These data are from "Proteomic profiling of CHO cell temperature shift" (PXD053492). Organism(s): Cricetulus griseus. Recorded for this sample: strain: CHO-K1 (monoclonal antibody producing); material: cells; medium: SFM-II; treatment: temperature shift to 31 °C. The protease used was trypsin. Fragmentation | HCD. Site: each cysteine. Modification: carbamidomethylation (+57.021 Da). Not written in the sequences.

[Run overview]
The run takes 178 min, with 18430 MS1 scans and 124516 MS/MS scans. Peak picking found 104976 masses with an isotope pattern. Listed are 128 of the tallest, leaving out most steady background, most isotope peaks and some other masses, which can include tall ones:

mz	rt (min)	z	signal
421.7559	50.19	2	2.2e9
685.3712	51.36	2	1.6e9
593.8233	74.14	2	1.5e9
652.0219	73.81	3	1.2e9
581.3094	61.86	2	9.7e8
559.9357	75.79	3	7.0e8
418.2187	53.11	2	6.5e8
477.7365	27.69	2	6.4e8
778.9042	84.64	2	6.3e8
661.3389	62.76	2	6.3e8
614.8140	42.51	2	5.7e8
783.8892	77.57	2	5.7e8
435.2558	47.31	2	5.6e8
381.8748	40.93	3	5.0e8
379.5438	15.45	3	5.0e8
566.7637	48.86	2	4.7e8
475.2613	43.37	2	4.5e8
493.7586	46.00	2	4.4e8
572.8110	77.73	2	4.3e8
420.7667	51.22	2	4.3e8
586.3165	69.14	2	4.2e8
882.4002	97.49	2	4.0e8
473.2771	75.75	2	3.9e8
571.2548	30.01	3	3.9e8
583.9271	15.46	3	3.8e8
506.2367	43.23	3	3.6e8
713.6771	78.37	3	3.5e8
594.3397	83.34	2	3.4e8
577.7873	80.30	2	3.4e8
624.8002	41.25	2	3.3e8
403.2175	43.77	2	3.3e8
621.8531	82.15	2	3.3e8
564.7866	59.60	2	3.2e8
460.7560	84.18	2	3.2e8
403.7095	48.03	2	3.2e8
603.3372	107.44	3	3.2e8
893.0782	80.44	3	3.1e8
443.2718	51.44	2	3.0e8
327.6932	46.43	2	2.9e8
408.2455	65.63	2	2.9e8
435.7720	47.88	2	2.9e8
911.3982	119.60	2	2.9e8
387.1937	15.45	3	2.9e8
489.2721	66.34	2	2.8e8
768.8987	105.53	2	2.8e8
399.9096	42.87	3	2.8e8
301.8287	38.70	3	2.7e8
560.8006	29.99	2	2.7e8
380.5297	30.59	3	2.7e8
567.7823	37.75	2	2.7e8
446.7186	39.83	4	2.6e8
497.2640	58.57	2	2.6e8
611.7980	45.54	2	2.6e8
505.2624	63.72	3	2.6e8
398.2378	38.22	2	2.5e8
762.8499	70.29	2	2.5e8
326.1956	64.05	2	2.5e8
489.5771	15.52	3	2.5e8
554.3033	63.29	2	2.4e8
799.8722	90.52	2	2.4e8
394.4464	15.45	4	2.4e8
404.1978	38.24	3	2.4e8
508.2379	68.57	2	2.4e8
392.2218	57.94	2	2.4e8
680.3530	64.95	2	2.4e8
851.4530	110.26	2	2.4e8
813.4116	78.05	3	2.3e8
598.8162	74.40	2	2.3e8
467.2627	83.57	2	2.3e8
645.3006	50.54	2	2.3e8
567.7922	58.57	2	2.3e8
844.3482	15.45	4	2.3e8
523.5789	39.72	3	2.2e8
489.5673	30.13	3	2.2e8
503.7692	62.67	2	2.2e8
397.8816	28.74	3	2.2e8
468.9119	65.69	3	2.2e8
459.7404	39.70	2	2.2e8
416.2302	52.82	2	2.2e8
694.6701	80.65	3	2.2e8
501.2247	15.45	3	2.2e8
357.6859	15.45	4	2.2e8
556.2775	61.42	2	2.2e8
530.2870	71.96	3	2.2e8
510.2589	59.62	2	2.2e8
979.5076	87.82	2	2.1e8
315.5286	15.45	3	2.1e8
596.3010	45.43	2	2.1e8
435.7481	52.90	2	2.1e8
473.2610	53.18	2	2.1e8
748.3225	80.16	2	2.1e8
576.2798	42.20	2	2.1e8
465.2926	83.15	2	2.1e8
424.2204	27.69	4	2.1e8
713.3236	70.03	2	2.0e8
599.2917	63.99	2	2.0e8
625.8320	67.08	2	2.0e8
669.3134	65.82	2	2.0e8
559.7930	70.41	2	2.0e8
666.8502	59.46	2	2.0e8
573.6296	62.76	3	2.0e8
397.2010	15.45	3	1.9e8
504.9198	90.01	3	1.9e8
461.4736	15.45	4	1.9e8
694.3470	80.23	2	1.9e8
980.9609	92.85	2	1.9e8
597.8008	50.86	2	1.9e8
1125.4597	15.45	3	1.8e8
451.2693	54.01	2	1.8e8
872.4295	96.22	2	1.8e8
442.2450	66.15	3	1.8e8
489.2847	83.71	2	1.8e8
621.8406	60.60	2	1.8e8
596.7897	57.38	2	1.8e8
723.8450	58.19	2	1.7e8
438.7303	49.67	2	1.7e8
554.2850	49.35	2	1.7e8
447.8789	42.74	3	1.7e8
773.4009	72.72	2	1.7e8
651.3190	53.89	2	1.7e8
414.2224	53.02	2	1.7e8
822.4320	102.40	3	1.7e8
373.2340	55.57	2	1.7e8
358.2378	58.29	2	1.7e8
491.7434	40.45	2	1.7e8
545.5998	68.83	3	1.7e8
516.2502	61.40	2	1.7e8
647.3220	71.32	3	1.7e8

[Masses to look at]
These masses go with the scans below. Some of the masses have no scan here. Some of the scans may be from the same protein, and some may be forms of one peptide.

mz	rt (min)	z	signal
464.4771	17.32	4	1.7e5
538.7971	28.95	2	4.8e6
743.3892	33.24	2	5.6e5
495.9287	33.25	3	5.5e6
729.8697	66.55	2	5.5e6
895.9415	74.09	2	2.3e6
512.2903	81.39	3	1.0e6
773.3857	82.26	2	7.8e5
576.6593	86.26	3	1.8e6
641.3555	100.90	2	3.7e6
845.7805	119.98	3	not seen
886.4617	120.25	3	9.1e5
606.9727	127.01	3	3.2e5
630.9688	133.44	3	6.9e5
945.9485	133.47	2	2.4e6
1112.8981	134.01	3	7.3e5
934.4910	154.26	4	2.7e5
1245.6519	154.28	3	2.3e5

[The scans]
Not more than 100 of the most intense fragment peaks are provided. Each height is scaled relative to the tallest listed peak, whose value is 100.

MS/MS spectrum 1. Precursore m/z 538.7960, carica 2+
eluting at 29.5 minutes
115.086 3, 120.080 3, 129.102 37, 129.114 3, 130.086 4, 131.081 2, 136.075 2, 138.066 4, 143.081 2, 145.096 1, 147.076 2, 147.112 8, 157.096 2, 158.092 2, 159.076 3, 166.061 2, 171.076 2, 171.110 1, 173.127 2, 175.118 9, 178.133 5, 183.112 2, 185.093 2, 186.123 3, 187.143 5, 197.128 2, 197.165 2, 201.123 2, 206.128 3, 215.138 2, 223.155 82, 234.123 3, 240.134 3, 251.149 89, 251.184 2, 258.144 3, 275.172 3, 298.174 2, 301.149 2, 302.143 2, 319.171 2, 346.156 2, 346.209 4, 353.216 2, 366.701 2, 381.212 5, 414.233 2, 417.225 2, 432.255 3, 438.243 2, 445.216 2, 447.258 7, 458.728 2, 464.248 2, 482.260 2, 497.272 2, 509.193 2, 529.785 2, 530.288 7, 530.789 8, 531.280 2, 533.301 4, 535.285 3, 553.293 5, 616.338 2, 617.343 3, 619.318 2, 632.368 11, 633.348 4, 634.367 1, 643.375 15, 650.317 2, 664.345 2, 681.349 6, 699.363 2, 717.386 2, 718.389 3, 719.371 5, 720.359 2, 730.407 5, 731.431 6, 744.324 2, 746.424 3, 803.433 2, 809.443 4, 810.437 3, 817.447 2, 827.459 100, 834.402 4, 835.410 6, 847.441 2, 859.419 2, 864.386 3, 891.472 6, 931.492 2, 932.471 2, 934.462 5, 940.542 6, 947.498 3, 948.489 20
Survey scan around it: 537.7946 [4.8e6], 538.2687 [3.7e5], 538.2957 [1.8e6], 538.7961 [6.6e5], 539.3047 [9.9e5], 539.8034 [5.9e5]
Peptide call: KGCVVTISGR (99%)
Protein: Cytosolic acyl coenzyme A thioester hydrolase (Acot7, A0A8C2LKR1)
Peak annotations: y1 (175.118), y3 (319.171), y4 (432.255), y5 (533.301), y6 (632.368), y7 (731.431), y8 (891.472), y9 (948.489), b2 (186.123), b3 (346.156), b4 (445.216), y1-17 (158.092), y3-17 (302.143), a4 (417.225), precursor-18^2+ (529.785), precursor-17^2+ (530.288), int. ISG-18 (240.134), int. ISG (258.144), imm R (129.114), precursor-17^2+ isotope (530.789)

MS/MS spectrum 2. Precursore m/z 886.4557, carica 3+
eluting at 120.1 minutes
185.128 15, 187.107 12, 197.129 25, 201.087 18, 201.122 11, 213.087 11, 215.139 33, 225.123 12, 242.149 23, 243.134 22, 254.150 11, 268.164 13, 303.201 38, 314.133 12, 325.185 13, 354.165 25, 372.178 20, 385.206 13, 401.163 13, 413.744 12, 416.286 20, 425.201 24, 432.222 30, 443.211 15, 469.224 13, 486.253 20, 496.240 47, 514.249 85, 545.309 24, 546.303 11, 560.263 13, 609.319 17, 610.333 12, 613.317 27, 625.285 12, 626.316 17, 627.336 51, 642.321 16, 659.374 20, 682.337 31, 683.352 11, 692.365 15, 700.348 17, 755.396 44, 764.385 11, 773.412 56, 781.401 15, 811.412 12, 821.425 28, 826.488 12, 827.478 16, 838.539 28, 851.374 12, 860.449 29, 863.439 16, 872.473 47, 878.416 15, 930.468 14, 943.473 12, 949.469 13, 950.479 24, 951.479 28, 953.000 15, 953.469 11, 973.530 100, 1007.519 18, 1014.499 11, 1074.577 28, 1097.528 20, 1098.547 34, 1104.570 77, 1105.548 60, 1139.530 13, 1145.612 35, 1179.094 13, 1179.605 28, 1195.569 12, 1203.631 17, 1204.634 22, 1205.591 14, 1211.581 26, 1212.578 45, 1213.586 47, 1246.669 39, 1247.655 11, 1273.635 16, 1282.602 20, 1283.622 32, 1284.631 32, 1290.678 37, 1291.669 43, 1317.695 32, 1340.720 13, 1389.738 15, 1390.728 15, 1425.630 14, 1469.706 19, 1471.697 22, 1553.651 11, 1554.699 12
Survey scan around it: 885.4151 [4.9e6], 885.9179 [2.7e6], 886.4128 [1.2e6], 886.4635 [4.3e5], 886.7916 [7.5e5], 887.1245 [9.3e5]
Peptide call: ELEAAIQPDTSLVSVMTVNNEIGVK (99%)
Protein: Cysteine desulfurase (Nfs1, A0A8C2LAY9)
Peak annotations: y3 (303.201), y4 (416.286), y6 (659.374), y7 (773.412), y8 (872.473), y9 (973.530), y10 (1104.570), y11 (1203.631), y12 (1290.678), y13 (1389.738), b2 (243.134), b3 (372.178), b4 (443.211), b5 (514.249), b6 (627.336), b7 (755.396), y12-17 (1273.635), y18-17^2+ (943.473), y19-17^2+ (1007.519), b2-18 (225.123), b3-18 (354.165), b4-18 (425.201), b5-18 (496.240), b6-18 (609.319), b9-18 (949.469), a2 (215.139), a5 (486.253), int. PDT (314.133), int. LEAA (385.206), int. PDTS (401.163), int. PDTSLV (613.317), y11 isotope (1204.634)

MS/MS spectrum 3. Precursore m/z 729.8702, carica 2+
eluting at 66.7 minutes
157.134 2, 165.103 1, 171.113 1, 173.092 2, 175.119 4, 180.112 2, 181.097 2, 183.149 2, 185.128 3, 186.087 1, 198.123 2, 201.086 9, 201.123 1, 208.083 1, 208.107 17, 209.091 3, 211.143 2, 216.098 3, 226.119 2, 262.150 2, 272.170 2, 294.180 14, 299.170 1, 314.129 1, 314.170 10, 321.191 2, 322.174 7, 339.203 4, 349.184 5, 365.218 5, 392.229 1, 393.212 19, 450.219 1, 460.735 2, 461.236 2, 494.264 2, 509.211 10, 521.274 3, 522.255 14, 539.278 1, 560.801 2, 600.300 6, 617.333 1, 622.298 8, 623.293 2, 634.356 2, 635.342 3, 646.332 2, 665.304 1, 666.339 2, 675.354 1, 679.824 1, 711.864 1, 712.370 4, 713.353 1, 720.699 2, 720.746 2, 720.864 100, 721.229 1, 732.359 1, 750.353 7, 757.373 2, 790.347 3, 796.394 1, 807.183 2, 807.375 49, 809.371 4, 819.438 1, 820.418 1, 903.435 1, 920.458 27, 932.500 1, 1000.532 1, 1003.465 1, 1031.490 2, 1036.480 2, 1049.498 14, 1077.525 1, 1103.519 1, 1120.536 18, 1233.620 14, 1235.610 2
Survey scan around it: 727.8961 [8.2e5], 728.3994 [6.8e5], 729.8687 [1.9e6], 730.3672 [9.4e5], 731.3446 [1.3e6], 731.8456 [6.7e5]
Peptide call: QPIAEIGQICSSR (99%)
Protein: Cysteine desulfurase (Nfs1, A0A8C2LAY9)
Peak annotations: y1 (175.119), y2 (262.150), y3 (349.184), y4 (509.211), y5 (622.298), y6 (750.353), y7 (807.375), y8 (920.458), y8^2+ (460.735), y9 (1049.498), y10 (1120.536), y11 (1233.620), b2 (226.119), b3 (339.203), b5 (539.278), y7-17 (790.347), y8-17 (903.435), y9-18 (1031.490), y10-17 (1103.519), b2-18 (208.107), b2-17 (209.091), b3-18 (321.191), b3-17 (322.174), b4-18 (392.229), b4-17 (393.212), b5-18 (521.274), b5-17 (522.255), b6-18 (634.356), b6-17 (635.342), b8-18 (819.438), b8-17 (820.418), a2 (198.123), precursor-18^2+ (720.864), int. IA-28 (157.134), int. IG (171.113), int. AE-28 (173.092), int. PI-28 (183.149), int. IA (185.128), int. GQ (186.087), int. AE (201.086), int. PI (211.143), int. IGQ (299.170), int. IAE (314.170)

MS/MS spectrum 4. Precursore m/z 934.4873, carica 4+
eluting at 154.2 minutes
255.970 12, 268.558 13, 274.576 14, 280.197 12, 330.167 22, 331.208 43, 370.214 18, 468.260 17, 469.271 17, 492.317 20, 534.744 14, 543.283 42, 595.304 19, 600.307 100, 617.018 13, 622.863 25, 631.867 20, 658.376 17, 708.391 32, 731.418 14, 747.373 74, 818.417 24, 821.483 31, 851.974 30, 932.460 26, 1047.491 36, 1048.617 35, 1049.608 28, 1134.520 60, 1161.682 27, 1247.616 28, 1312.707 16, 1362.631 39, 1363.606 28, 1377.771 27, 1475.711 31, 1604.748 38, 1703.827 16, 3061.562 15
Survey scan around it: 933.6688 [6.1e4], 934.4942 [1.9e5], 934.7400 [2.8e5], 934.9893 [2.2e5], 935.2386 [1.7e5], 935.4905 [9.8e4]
Peptide call: SEIPPALISLGEGLITAGAQLVELDLSDNAFGPDGVR (99%)
Protein: Ran GTPase-activating protein 1 (Rangap1, A0A9J7FLS2)
Peak annotations: y3 (331.208), y5 (543.283), y6 (600.307), y7 (747.373), y8 (818.417), y9 (932.460), y10 (1047.491), y11 (1134.520), y12 (1247.616), y13 (1362.631), y14 (1475.711), y15 (1604.748), y16 (1703.827), b3 (330.167), b6 (595.304), b7 (708.391), b8 (821.483), b14 (1377.771), int. PPALI (492.317)

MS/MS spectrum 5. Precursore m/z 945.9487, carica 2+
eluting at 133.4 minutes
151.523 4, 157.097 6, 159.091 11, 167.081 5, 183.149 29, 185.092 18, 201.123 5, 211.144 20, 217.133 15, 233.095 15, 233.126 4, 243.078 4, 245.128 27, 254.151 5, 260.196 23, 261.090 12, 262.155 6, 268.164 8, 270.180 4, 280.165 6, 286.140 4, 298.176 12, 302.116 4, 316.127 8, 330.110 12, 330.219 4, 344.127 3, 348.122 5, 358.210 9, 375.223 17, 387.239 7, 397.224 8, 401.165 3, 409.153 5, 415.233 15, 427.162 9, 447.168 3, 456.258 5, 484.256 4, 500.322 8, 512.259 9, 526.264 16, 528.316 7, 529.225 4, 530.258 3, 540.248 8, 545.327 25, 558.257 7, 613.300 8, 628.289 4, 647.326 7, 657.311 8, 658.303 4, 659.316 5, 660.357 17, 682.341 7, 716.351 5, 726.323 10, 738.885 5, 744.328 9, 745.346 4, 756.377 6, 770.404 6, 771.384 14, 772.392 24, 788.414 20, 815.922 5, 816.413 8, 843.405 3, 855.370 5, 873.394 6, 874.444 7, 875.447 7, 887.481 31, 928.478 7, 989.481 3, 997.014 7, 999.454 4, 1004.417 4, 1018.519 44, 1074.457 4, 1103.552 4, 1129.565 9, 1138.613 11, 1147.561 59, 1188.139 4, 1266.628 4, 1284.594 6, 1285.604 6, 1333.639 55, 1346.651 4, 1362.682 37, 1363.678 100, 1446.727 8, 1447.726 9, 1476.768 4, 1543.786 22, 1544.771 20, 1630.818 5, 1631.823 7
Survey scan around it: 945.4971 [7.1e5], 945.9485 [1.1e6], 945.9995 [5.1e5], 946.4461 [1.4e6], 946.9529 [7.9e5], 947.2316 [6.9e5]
Peptide call: EMSPLWEMVQDGIDLK (99%)
Protein: Cysteine desulfurase (Nfs1, A0A8C2LAY9)
Peak annotations: y2 (260.196), y3 (375.223), y5 (545.327), y6 (660.357), y7 (788.414), y8 (887.481), y9 (1018.519), y10 (1147.561), y11 (1333.639), y12 (1446.727), y13 (1543.786), y13^2+ (772.392), y14 (1630.818), b2 (261.090), b3 (348.122), b5 (558.257), b6 (744.328), b8 (1004.417), y7-18 (770.404), y7-17 (771.384), y10-18 (1129.565), b2-18 (243.078), b3-18 (330.110), b4-18 (427.162), b5-18 (540.248), b6-18 (726.323), b7-18 (855.370), a2 (233.095), int. SP-28 (157.097), int. SP-18 (167.081), int. PL-28 (183.149), int. SP (185.092), int. PL (211.144), int. SPL-18 (280.165), int. DGI (286.140), int. SPL (298.176), int. WE (316.127), int. PLW (397.224), int. DGID (401.165), int. WEM (447.168), int. SPLW (484.256), int. PLWE (526.264), int. PLWEMV (756.377), imm W (159.091), y12 isotope (1447.726), y14 isotope (1631.823)

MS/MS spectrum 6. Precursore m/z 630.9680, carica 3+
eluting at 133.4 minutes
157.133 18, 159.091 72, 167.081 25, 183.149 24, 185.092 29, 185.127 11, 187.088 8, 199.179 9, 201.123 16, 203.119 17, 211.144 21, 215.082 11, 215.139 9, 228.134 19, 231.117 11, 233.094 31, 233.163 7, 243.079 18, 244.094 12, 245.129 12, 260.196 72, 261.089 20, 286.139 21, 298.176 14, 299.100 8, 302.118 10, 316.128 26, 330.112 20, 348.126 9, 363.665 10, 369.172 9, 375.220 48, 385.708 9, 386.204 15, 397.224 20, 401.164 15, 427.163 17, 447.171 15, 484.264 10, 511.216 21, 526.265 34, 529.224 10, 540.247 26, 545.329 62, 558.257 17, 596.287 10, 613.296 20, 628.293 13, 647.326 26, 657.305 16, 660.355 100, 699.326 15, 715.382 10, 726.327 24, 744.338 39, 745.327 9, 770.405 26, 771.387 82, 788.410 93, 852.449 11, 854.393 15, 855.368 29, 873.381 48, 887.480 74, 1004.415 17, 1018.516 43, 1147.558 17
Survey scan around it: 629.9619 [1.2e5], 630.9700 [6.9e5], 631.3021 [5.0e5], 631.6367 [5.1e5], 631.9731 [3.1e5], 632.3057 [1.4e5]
Same neutral mass as scan 5, in a different charge state and at about the same time. Recurring here: that scan's y2, y3, y5, y6, y7, y8, y9 and y10.
Peptide call: EMSPLWEMVQDGIDLK (99%)
Protein: Cysteine desulfurase (Nfs1, A0A8C2LAY9)
Peak annotations: y2 (260.196), y3 (375.220), y5 (545.329), y6 (660.355), y7 (788.410), y8 (887.480), y9 (1018.516), y10 (1147.558), b2 (261.089), b3 (348.126), b5 (558.257), b6 (744.338), b7 (873.381), b8 (1004.415), y7-18 (770.405), y7-17 (771.387), y7-18^2+ (385.708), b2-18 (243.079), b3-18 (330.112), b4-18 (427.163), b5-18 (540.247), b6-18 (726.327), b7-18 (855.368), a2 (233.094), int. SP-18 (167.081), int. PL-28 (183.149), int. SP (185.092), int. MV-28 (203.119), int. PL (211.144), int. VQ (228.134), int. MV (231.117), int. QD (244.094), int. DGI (286.139), int. SPL (298.176), int. WE (316.128), int. PLW (397.224), int. DGID (401.164), int. WEM (447.171), int. PLWE (526.265), int. PLWEM (657.305), imm W (159.091)

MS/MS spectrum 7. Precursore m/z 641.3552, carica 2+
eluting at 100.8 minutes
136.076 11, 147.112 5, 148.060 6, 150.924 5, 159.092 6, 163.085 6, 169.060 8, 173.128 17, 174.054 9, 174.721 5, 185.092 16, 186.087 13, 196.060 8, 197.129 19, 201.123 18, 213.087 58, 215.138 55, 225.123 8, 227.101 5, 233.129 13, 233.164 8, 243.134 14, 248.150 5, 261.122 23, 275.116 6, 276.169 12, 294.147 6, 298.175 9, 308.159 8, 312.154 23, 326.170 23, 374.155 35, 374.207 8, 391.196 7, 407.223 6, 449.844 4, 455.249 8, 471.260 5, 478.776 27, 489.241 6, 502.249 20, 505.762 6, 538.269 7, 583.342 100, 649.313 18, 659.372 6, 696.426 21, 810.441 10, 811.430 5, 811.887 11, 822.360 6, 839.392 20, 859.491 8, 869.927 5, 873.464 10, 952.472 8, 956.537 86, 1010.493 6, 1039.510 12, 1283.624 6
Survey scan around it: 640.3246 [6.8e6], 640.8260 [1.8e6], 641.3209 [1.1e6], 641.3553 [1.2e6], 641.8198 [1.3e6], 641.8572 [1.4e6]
Peptide call: DPIPYLPPLEK (99%)
Protein: U1 small nuclear ribonucleoprotein 70 kDa (Snrnp70, G3HZY5)
Peak annotations: y1 (147.112), y5 (583.342), y6 (696.426), y7 (859.491), y8 (956.537), y8^2+ (478.776), b2 (213.087), b3 (326.170), b3-18 (308.159), a2 (185.092), a3 (298.175), int. LE-28 (215.138), int. LE-18 (225.123), int. PY-28 (233.129), int. LE (243.134), int. PY (261.122), int. IPY (374.207), int. PIPY (471.260), imm Y (136.076)

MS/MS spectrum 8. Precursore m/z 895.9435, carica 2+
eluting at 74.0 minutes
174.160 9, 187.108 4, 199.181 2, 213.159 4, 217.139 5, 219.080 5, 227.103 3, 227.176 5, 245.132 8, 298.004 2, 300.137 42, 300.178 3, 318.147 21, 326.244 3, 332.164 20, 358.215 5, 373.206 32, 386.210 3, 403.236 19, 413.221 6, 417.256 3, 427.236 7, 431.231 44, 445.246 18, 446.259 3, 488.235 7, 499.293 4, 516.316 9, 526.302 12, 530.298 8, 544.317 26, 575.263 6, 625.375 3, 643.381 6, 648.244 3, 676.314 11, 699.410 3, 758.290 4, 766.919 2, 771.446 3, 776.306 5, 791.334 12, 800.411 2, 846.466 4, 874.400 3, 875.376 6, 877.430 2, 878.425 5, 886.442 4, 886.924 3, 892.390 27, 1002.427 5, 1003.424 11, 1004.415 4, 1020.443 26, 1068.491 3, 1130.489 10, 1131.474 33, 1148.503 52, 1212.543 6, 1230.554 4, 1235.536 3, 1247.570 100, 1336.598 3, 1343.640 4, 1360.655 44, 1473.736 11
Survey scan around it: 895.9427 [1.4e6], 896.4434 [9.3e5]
Peptide call: VSMLIVQQTDTSDPEK (99%)
Protein: Ran GTPase-activating protein 1 (Rangap1, A0A9J7FLS2)
Peak annotations: y3 (373.206), y4 (488.235), y5 (575.263), y6 (676.314), y7 (791.334), y8 (892.390), y9 (1020.443), y10 (1148.503), y11 (1247.570), y12 (1360.655), y13 (1473.736), b2 (187.108), b3 (318.147), b4 (431.231), b5 (544.317), b6 (643.381), b7 (771.446), y9-18 (1002.427), y9-17 (1003.424), y10-18 (1130.489), y10-17 (1131.474), y11-17 (1230.554), y12-17 (1343.640), b3-18 (300.137), b4-18 (413.221), b5-18 (526.302), b6-18 (625.375), a4 (403.236), a5 (516.316), int. LI-28 (199.181), int. IV (213.159), int. SM (219.080), int. PE (227.103), int. LI (227.176), int. ML (245.132), int. LIV (326.244), int. SML (332.164), int. MLI (358.215), int. SMLI (445.246)

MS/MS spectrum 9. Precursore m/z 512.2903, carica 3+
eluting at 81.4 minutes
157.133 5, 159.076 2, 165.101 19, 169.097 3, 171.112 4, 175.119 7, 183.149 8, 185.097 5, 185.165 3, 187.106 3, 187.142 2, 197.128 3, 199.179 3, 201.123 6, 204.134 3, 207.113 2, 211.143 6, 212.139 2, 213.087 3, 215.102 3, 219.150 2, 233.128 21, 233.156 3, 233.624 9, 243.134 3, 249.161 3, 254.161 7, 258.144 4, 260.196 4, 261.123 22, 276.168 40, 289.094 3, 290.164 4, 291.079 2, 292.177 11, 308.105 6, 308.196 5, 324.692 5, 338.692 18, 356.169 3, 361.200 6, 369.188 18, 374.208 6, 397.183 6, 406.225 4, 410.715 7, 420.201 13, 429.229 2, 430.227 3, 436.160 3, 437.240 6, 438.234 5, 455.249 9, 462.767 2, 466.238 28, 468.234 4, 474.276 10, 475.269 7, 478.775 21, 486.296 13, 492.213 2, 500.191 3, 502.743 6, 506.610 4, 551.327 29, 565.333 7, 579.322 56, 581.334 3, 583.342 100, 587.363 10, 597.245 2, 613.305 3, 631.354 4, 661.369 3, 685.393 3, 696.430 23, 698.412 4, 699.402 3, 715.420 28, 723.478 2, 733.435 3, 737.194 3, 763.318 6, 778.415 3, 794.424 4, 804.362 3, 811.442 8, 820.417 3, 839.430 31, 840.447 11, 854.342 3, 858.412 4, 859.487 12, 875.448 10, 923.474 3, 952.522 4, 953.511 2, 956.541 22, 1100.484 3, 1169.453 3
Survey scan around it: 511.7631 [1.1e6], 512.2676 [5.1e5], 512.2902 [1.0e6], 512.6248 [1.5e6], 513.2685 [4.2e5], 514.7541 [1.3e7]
Relative to scan 7, the neutral mass is about 253.15 Da heavier. The peaks in common include that scan's y5, y6, y7, y8 and y8^2+. Moved by the same mass: scan 7's b2 to 466.238 (b4 here), b3 to 579.322 (b5 here).
Peptide call: PRDPIPYLPPLEK (99%)
Protein: U1 small nuclear ribonucleoprotein 70 kDa (Snrnp70, G3HZY5)
Peak annotations: y4 (486.296), y5 (583.342), y5^2+ (292.177), y6 (696.430), y7 (859.487), y8 (956.541), y8^2+ (478.775), b2 (254.161), b3 (369.188), b3^2+ (185.097), b4 (466.238), b4^2+ (233.624), b5 (579.322), b5^2+ (290.164), b6^2+ (338.692), b7 (839.430), b8 (952.522), y2-18 (258.144), y5-18 (565.333), a5 (551.327), a7 (811.442), precursor-17^3+ (506.610), int. PI-28 (183.149), int. PI (211.143), int. DP (213.087), int. PY-28 (233.128), int. LE (243.134), int. PY (261.123), int. PIP (308.196), int. IPY (374.208), int. PPLE (437.240)

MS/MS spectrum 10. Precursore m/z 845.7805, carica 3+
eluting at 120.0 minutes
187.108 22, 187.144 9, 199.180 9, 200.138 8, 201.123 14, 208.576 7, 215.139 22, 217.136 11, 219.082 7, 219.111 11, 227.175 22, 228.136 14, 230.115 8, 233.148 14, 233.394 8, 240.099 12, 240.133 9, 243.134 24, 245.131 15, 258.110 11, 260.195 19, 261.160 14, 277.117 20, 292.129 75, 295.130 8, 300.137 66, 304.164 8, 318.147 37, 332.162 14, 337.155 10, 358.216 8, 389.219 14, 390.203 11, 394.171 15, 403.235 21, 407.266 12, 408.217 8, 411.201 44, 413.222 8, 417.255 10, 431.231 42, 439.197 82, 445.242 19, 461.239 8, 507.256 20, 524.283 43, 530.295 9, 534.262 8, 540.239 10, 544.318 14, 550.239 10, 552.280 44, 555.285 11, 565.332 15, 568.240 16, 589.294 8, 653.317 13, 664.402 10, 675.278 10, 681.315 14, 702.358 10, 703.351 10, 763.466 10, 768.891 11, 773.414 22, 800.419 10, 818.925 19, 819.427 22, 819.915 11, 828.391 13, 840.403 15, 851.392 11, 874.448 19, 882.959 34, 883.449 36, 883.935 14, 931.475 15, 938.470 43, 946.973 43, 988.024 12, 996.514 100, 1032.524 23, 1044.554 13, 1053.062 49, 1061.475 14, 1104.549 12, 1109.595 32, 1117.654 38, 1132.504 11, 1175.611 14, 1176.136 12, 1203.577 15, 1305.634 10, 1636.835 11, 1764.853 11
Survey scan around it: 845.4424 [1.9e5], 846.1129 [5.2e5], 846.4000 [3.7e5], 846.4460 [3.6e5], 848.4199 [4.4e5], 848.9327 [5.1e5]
Relative to scan 8, the neutral mass is about 744.45 Da heavier. The peaks in common include scan 8's b2, b3, b4 and b5. Shifted by that mass: scan 8's y3 to 1117.654 (y10 here), y8 to 1636.835 (y15 here).
Peptide call: VSMLIVQQTDTSDPEKVVSAFLK (99%)
Protein: Ran GTPase-activating protein 1 (Rangap1, A0A9J7FLS2)
Peak annotations: y2 (260.195), y3 (407.266), y5 (565.332), y6 (664.402), y7 (763.466), y10 (1117.654), y15 (1636.835), y15^2+ (818.925), y16^2+ (882.959), y17^2+ (946.973), y18^2+ (996.514), y19^2+ (1053.062), y20^2+ (1109.595), b2 (187.108), b3 (318.147), b4 (431.231), b5 (544.318), y16-17^2+ (874.448), y17-17^2+ (938.470), y19-17^2+ (1044.554), b3-18 (300.137), b4-18 (413.222), a4 (403.235), int. SML (332.162), int. MLI (358.216), y15^2+ isotope (819.427)

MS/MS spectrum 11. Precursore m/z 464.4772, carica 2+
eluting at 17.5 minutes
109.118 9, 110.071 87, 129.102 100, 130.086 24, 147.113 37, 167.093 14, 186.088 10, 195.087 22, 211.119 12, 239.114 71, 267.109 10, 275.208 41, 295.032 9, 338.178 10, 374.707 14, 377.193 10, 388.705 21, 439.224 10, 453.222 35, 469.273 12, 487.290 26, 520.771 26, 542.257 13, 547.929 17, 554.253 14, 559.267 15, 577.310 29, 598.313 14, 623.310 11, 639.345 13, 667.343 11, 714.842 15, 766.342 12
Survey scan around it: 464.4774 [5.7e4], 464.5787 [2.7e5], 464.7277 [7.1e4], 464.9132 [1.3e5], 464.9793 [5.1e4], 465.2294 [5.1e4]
Peptide call: unassigned

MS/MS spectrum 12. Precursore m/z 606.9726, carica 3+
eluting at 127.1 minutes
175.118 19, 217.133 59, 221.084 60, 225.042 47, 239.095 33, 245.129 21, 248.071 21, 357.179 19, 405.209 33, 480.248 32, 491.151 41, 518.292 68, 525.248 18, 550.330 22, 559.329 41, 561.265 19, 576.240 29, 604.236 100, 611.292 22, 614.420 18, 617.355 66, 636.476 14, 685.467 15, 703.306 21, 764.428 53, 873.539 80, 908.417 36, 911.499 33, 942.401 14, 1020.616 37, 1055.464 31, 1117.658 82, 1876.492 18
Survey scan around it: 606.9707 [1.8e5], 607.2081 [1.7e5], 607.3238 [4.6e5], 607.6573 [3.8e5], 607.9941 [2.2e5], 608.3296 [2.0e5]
Peptide call: MPPAVDPAEFFVLTER (90%)
Protein: Receptor-type tyrosine-protein phosphatase alpha (I79_005039, G3H444)
Peak annotations: y1 (175.118), y3 (405.209), y4 (518.292), y5 (617.355), y6 (764.428), y7 (911.499), b6 (611.292), b9 (908.417)
Looks chimeric with: SCENLVPFSTALQLLK (3+, m/z 607.32): b2 (248.071), b4 (491.151), b5 (604.236), y5 (614.420), b6 (703.306), y8 (873.539), y10 (1117.658)

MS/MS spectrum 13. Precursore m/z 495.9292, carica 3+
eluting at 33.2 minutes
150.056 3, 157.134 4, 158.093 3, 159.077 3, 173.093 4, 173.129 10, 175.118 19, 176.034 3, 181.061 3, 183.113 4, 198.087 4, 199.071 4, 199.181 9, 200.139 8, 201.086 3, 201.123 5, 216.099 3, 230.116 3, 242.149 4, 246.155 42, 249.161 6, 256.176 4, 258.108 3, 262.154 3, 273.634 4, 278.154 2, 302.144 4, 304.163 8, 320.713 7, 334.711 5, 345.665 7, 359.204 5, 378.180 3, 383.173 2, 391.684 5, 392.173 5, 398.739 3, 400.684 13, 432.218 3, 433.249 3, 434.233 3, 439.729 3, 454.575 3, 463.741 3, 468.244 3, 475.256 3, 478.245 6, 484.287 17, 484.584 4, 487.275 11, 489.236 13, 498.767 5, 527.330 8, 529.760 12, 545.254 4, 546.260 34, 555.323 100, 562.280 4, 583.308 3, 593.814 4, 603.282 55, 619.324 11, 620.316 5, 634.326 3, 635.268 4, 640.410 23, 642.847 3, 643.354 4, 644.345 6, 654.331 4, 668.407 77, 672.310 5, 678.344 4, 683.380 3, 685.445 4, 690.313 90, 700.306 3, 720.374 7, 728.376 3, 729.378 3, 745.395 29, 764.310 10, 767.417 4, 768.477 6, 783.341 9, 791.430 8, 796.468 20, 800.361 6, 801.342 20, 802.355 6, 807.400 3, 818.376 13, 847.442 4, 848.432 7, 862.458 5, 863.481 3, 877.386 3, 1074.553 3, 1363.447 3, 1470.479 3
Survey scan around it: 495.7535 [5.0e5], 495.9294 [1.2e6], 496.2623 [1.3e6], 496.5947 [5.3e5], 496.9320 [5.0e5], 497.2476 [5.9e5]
Peptide call: VRVEALQSGGGQER (99%)
Protein: Cysteine desulfurase (Nfs1, A0A8C2LAY9)
Peak annotations: y1 (175.118), y2 (304.163), y3 (432.218), y4 (489.236), y5 (546.260), y5^2+ (273.634), y6 (603.282), y6^2+ (302.144), y7 (690.313), y7^2+ (345.665), y8 (818.376), b2 (256.176), b4 (484.287), b5 (555.323), b6 (668.407), b6^2+ (334.711), b7 (796.468), b7^2+ (398.739), y1-17 (158.093), y7-18 (672.310), y8-18 (800.361), y8-17 (801.342), y8-18^2+ (400.684), b8-18^2+ (433.249), b12-17^2+ (583.308), a5 (527.330), a6 (640.410), int. EA-28 (173.093), int. QS-18 (198.087), int. EA (201.086), int. QS (216.099), int. LQ (242.149), int. QE (258.108)

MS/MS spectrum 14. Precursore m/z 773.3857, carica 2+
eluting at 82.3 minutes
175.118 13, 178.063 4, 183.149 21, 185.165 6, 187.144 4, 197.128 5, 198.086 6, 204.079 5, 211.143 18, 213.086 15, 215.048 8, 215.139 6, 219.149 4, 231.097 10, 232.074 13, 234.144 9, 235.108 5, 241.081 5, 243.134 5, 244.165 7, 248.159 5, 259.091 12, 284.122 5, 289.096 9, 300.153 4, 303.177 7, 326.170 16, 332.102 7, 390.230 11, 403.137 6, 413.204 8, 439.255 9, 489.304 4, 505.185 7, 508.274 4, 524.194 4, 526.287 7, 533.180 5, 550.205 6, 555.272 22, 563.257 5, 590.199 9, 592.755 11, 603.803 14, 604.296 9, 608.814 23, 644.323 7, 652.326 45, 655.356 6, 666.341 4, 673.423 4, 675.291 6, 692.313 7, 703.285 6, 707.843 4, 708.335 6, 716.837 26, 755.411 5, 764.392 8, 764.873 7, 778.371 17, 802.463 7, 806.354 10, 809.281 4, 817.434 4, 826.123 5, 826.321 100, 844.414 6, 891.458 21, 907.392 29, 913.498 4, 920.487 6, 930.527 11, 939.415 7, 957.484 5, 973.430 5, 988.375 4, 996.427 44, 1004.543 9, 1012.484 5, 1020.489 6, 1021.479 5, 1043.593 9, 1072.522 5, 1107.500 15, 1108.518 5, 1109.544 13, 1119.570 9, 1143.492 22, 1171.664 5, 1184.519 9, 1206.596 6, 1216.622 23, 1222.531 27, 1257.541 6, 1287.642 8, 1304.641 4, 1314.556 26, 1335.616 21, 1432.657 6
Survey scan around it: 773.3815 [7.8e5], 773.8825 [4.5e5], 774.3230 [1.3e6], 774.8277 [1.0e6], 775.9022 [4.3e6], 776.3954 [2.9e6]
Peptide call: IPIDSITNEMEQR (90%)
Protein: Integrator complex subunit 7 (Ints7, A0A8C2MPY9)
Peak annotations: y1 (175.118), y2 (303.177), y4 (563.257), y5 (692.313), y6 (806.354), y7 (907.392), y8 (1020.489), y9 (1107.500), y10 (1222.531), y11 (1335.616), y12 (1432.657), y12^2+ (716.837), b2 (211.143), b4 (439.255), b5 (526.287), y12-18^2+ (707.843), y12-17^2+ (708.335), b5-18 (508.274), a2 (183.149), precursor-17^2+ (764.873), int. PID (326.170), int. PIDS (413.204)
Looks chimeric with: EEAPDILCLQETK (2+, m/z 773.38): y2 (248.159), b2 (259.091), y6 (778.371), y7 (891.458), y8 (1004.543), y9 (1119.570), y10 (1216.622)

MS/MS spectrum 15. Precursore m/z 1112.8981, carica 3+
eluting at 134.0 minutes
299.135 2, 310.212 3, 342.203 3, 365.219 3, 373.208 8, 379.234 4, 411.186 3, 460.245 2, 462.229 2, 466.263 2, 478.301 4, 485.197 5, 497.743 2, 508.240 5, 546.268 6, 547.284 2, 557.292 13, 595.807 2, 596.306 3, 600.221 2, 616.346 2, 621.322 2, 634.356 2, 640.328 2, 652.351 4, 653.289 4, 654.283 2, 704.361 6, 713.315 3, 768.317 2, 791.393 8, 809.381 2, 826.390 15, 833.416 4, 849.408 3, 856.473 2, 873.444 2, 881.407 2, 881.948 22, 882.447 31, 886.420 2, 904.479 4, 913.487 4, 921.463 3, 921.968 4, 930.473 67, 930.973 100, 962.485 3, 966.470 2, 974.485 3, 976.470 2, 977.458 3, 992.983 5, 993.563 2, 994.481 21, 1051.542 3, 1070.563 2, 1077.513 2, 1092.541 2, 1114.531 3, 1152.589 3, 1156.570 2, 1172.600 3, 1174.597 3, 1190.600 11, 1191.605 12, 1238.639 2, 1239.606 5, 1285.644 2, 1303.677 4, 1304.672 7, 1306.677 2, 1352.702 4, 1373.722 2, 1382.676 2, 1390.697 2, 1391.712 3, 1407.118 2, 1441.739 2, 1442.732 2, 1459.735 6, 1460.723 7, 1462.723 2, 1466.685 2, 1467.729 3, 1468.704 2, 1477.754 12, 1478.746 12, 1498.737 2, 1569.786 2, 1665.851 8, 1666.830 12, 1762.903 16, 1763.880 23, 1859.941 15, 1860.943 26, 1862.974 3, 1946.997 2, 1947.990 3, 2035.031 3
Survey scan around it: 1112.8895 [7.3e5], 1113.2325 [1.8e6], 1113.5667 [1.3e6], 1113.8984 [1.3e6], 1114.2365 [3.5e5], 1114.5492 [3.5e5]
Peptide call: ILDPNSGEPAPVLSSPPPTDLSTFLSFPSPEK (99%)
Protein: Ran GTPase-activating protein 1 (Rangap1, A0A9J7FLS2)
Peak annotations: y3 (373.208), y4 (460.245), y5 (557.292), y6 (704.361), y7 (791.393), y8 (904.479), y9 (1051.542), y10 (1152.589), y11 (1239.606), y12 (1352.702), y13 (1467.729), y15 (1665.851), y15^2+ (833.416), y16 (1762.903), y16^2+ (881.948), y17 (1859.941), y17^2+ (930.473), y18 (1946.997), b3 (342.203), b6 (640.328), b8 (826.390), b10 (994.481), b12 (1190.600), b13 (1303.677), b14 (1390.697), b15 (1477.754), y16-17^2+ (873.444), y17-18^2+ (921.463), y17-17^2+ (921.968), b10-18 (976.470), b10-17 (977.458), b12-18 (1172.600), b15-18 (1459.735), b15-17 (1460.723), int. PNS (299.135), int. PVL (310.212), int. PAPV (365.219), int. PPTD (411.186), int. PAPVL (478.301), int. PNSGE (485.197), int. PPPTD (508.240), int. PPPTDL (621.322), y16^2+ isotope (882.447), y17^2+ isotope (930.973), b12 isotope (1191.605), b13 isotope (1304.672), b15 isotope (1478.746), y17 isotope (1860.943), y18 isotope (1947.990)

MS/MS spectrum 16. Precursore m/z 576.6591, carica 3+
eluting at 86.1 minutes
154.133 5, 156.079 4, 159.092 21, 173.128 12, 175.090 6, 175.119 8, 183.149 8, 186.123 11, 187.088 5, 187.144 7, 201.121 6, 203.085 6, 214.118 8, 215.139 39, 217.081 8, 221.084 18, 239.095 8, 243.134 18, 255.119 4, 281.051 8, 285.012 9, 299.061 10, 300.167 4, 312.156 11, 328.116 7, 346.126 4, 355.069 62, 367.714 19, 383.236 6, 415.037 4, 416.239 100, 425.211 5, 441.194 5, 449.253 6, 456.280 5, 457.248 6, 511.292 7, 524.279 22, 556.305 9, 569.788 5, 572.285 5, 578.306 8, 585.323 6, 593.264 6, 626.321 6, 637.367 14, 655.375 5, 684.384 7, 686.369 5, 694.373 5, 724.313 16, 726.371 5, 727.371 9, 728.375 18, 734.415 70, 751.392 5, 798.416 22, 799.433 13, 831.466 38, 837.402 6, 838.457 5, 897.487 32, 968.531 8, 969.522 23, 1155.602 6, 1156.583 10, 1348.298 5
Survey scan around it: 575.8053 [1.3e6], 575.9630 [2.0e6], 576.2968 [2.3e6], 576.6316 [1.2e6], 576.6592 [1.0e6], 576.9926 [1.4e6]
Peptide call: NVDKVLEVPPIVYSR (99%)
Protein: Cytosolic acyl coenzyme A thioester hydrolase (Acot7, A0A8C2LKR1)
Peak annotations: y1 (175.119), y3 (425.211), y4 (524.279), y5 (637.367), y6 (734.415), y6^2+ (367.714), y7 (831.466), y7^2+ (416.239), b2 (214.118), b4 (457.248), b5 (556.305), b7 (798.416), b8 (897.487), b8^2+ (449.253), a2 (186.123), int. DKVL (456.280)
Looks chimeric with: LEDTLWAGLTDQHVK (3+, m/z 575.96): b2 (243.134), y3 (383.236), y4 (511.292), b5 (572.285), y5 (626.321), y6 (727.371)

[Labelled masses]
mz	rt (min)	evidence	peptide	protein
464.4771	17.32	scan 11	unassigned	-
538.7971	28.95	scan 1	KGCVVTISGR	Acot7
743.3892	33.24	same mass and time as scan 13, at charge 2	VRVEALQSGGGQER	Nfs1
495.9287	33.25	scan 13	VRVEALQSGGGQER	Nfs1
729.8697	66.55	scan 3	QPIAEIGQICSSR	Nfs1
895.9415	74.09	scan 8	VSMLIVQQTDTSDPEK	Rangap1
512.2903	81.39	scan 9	PRDPIPYLPPLEK	Snrnp70
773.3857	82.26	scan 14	IPIDSITNEMEQR	Ints7
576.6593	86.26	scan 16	NVDKVLEVPPIVYSR	Acot7
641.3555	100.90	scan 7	DPIPYLPPLEK	Snrnp70
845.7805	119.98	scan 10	VSMLIVQQTDTSDPEKVVSAFLK	Rangap1
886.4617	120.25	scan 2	ELEAAIQPDTSLVSVMTVNNEIGVK	Nfs1
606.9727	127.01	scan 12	MPPAVDPAEFFVLTER	Receptor-type tyrosine-protein phosphatase alpha (G3H444)
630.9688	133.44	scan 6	EMSPLWEMVQDGIDLK	Nfs1
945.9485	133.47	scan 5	EMSPLWEMVQDGIDLK	Nfs1
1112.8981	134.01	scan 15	ILDPNSGEPAPVLSSPPPTDLSTFLSFPSPEK	Rangap1
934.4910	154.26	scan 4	SEIPPALISLGEGLITAGAQLVELDLSDNAFGPDGVR	Rangap1
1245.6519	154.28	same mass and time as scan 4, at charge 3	SEIPPALISLGEGLITAGAQLVELDLSDNAFGPDGVR	Rangap1

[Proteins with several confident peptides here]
- Scans 1 and 16: 2 peptides of Cytosolic acyl coenzyme A thioester hydrolase (Acot7, A0A8C2LKR1). These scans cover residues 169-183 and 286-295 of its 380 residues.
- Scans 2, 3, 5, 6 and 13: 4 peptides of Cysteine desulfurase (Nfs1, A0A8C2LAY9). These scans cover residues 187-224, 275-288 and 434-449 of its 456 residues.
- Scans 4, 8, 10 and 15: 4 peptides of Ran GTPase-activating protein 1 (Rangap1, A0A9J7FLS2). These scans cover residues 94-130, 413-444 and 452-474 of its 586 residues.
- Scans 7 and 9: 2 peptides of U1 small nuclear ribonucleoprotein 70 kDa (Snrnp70, G3HZY5). These scans cover residues 15-27 of its 445 residues.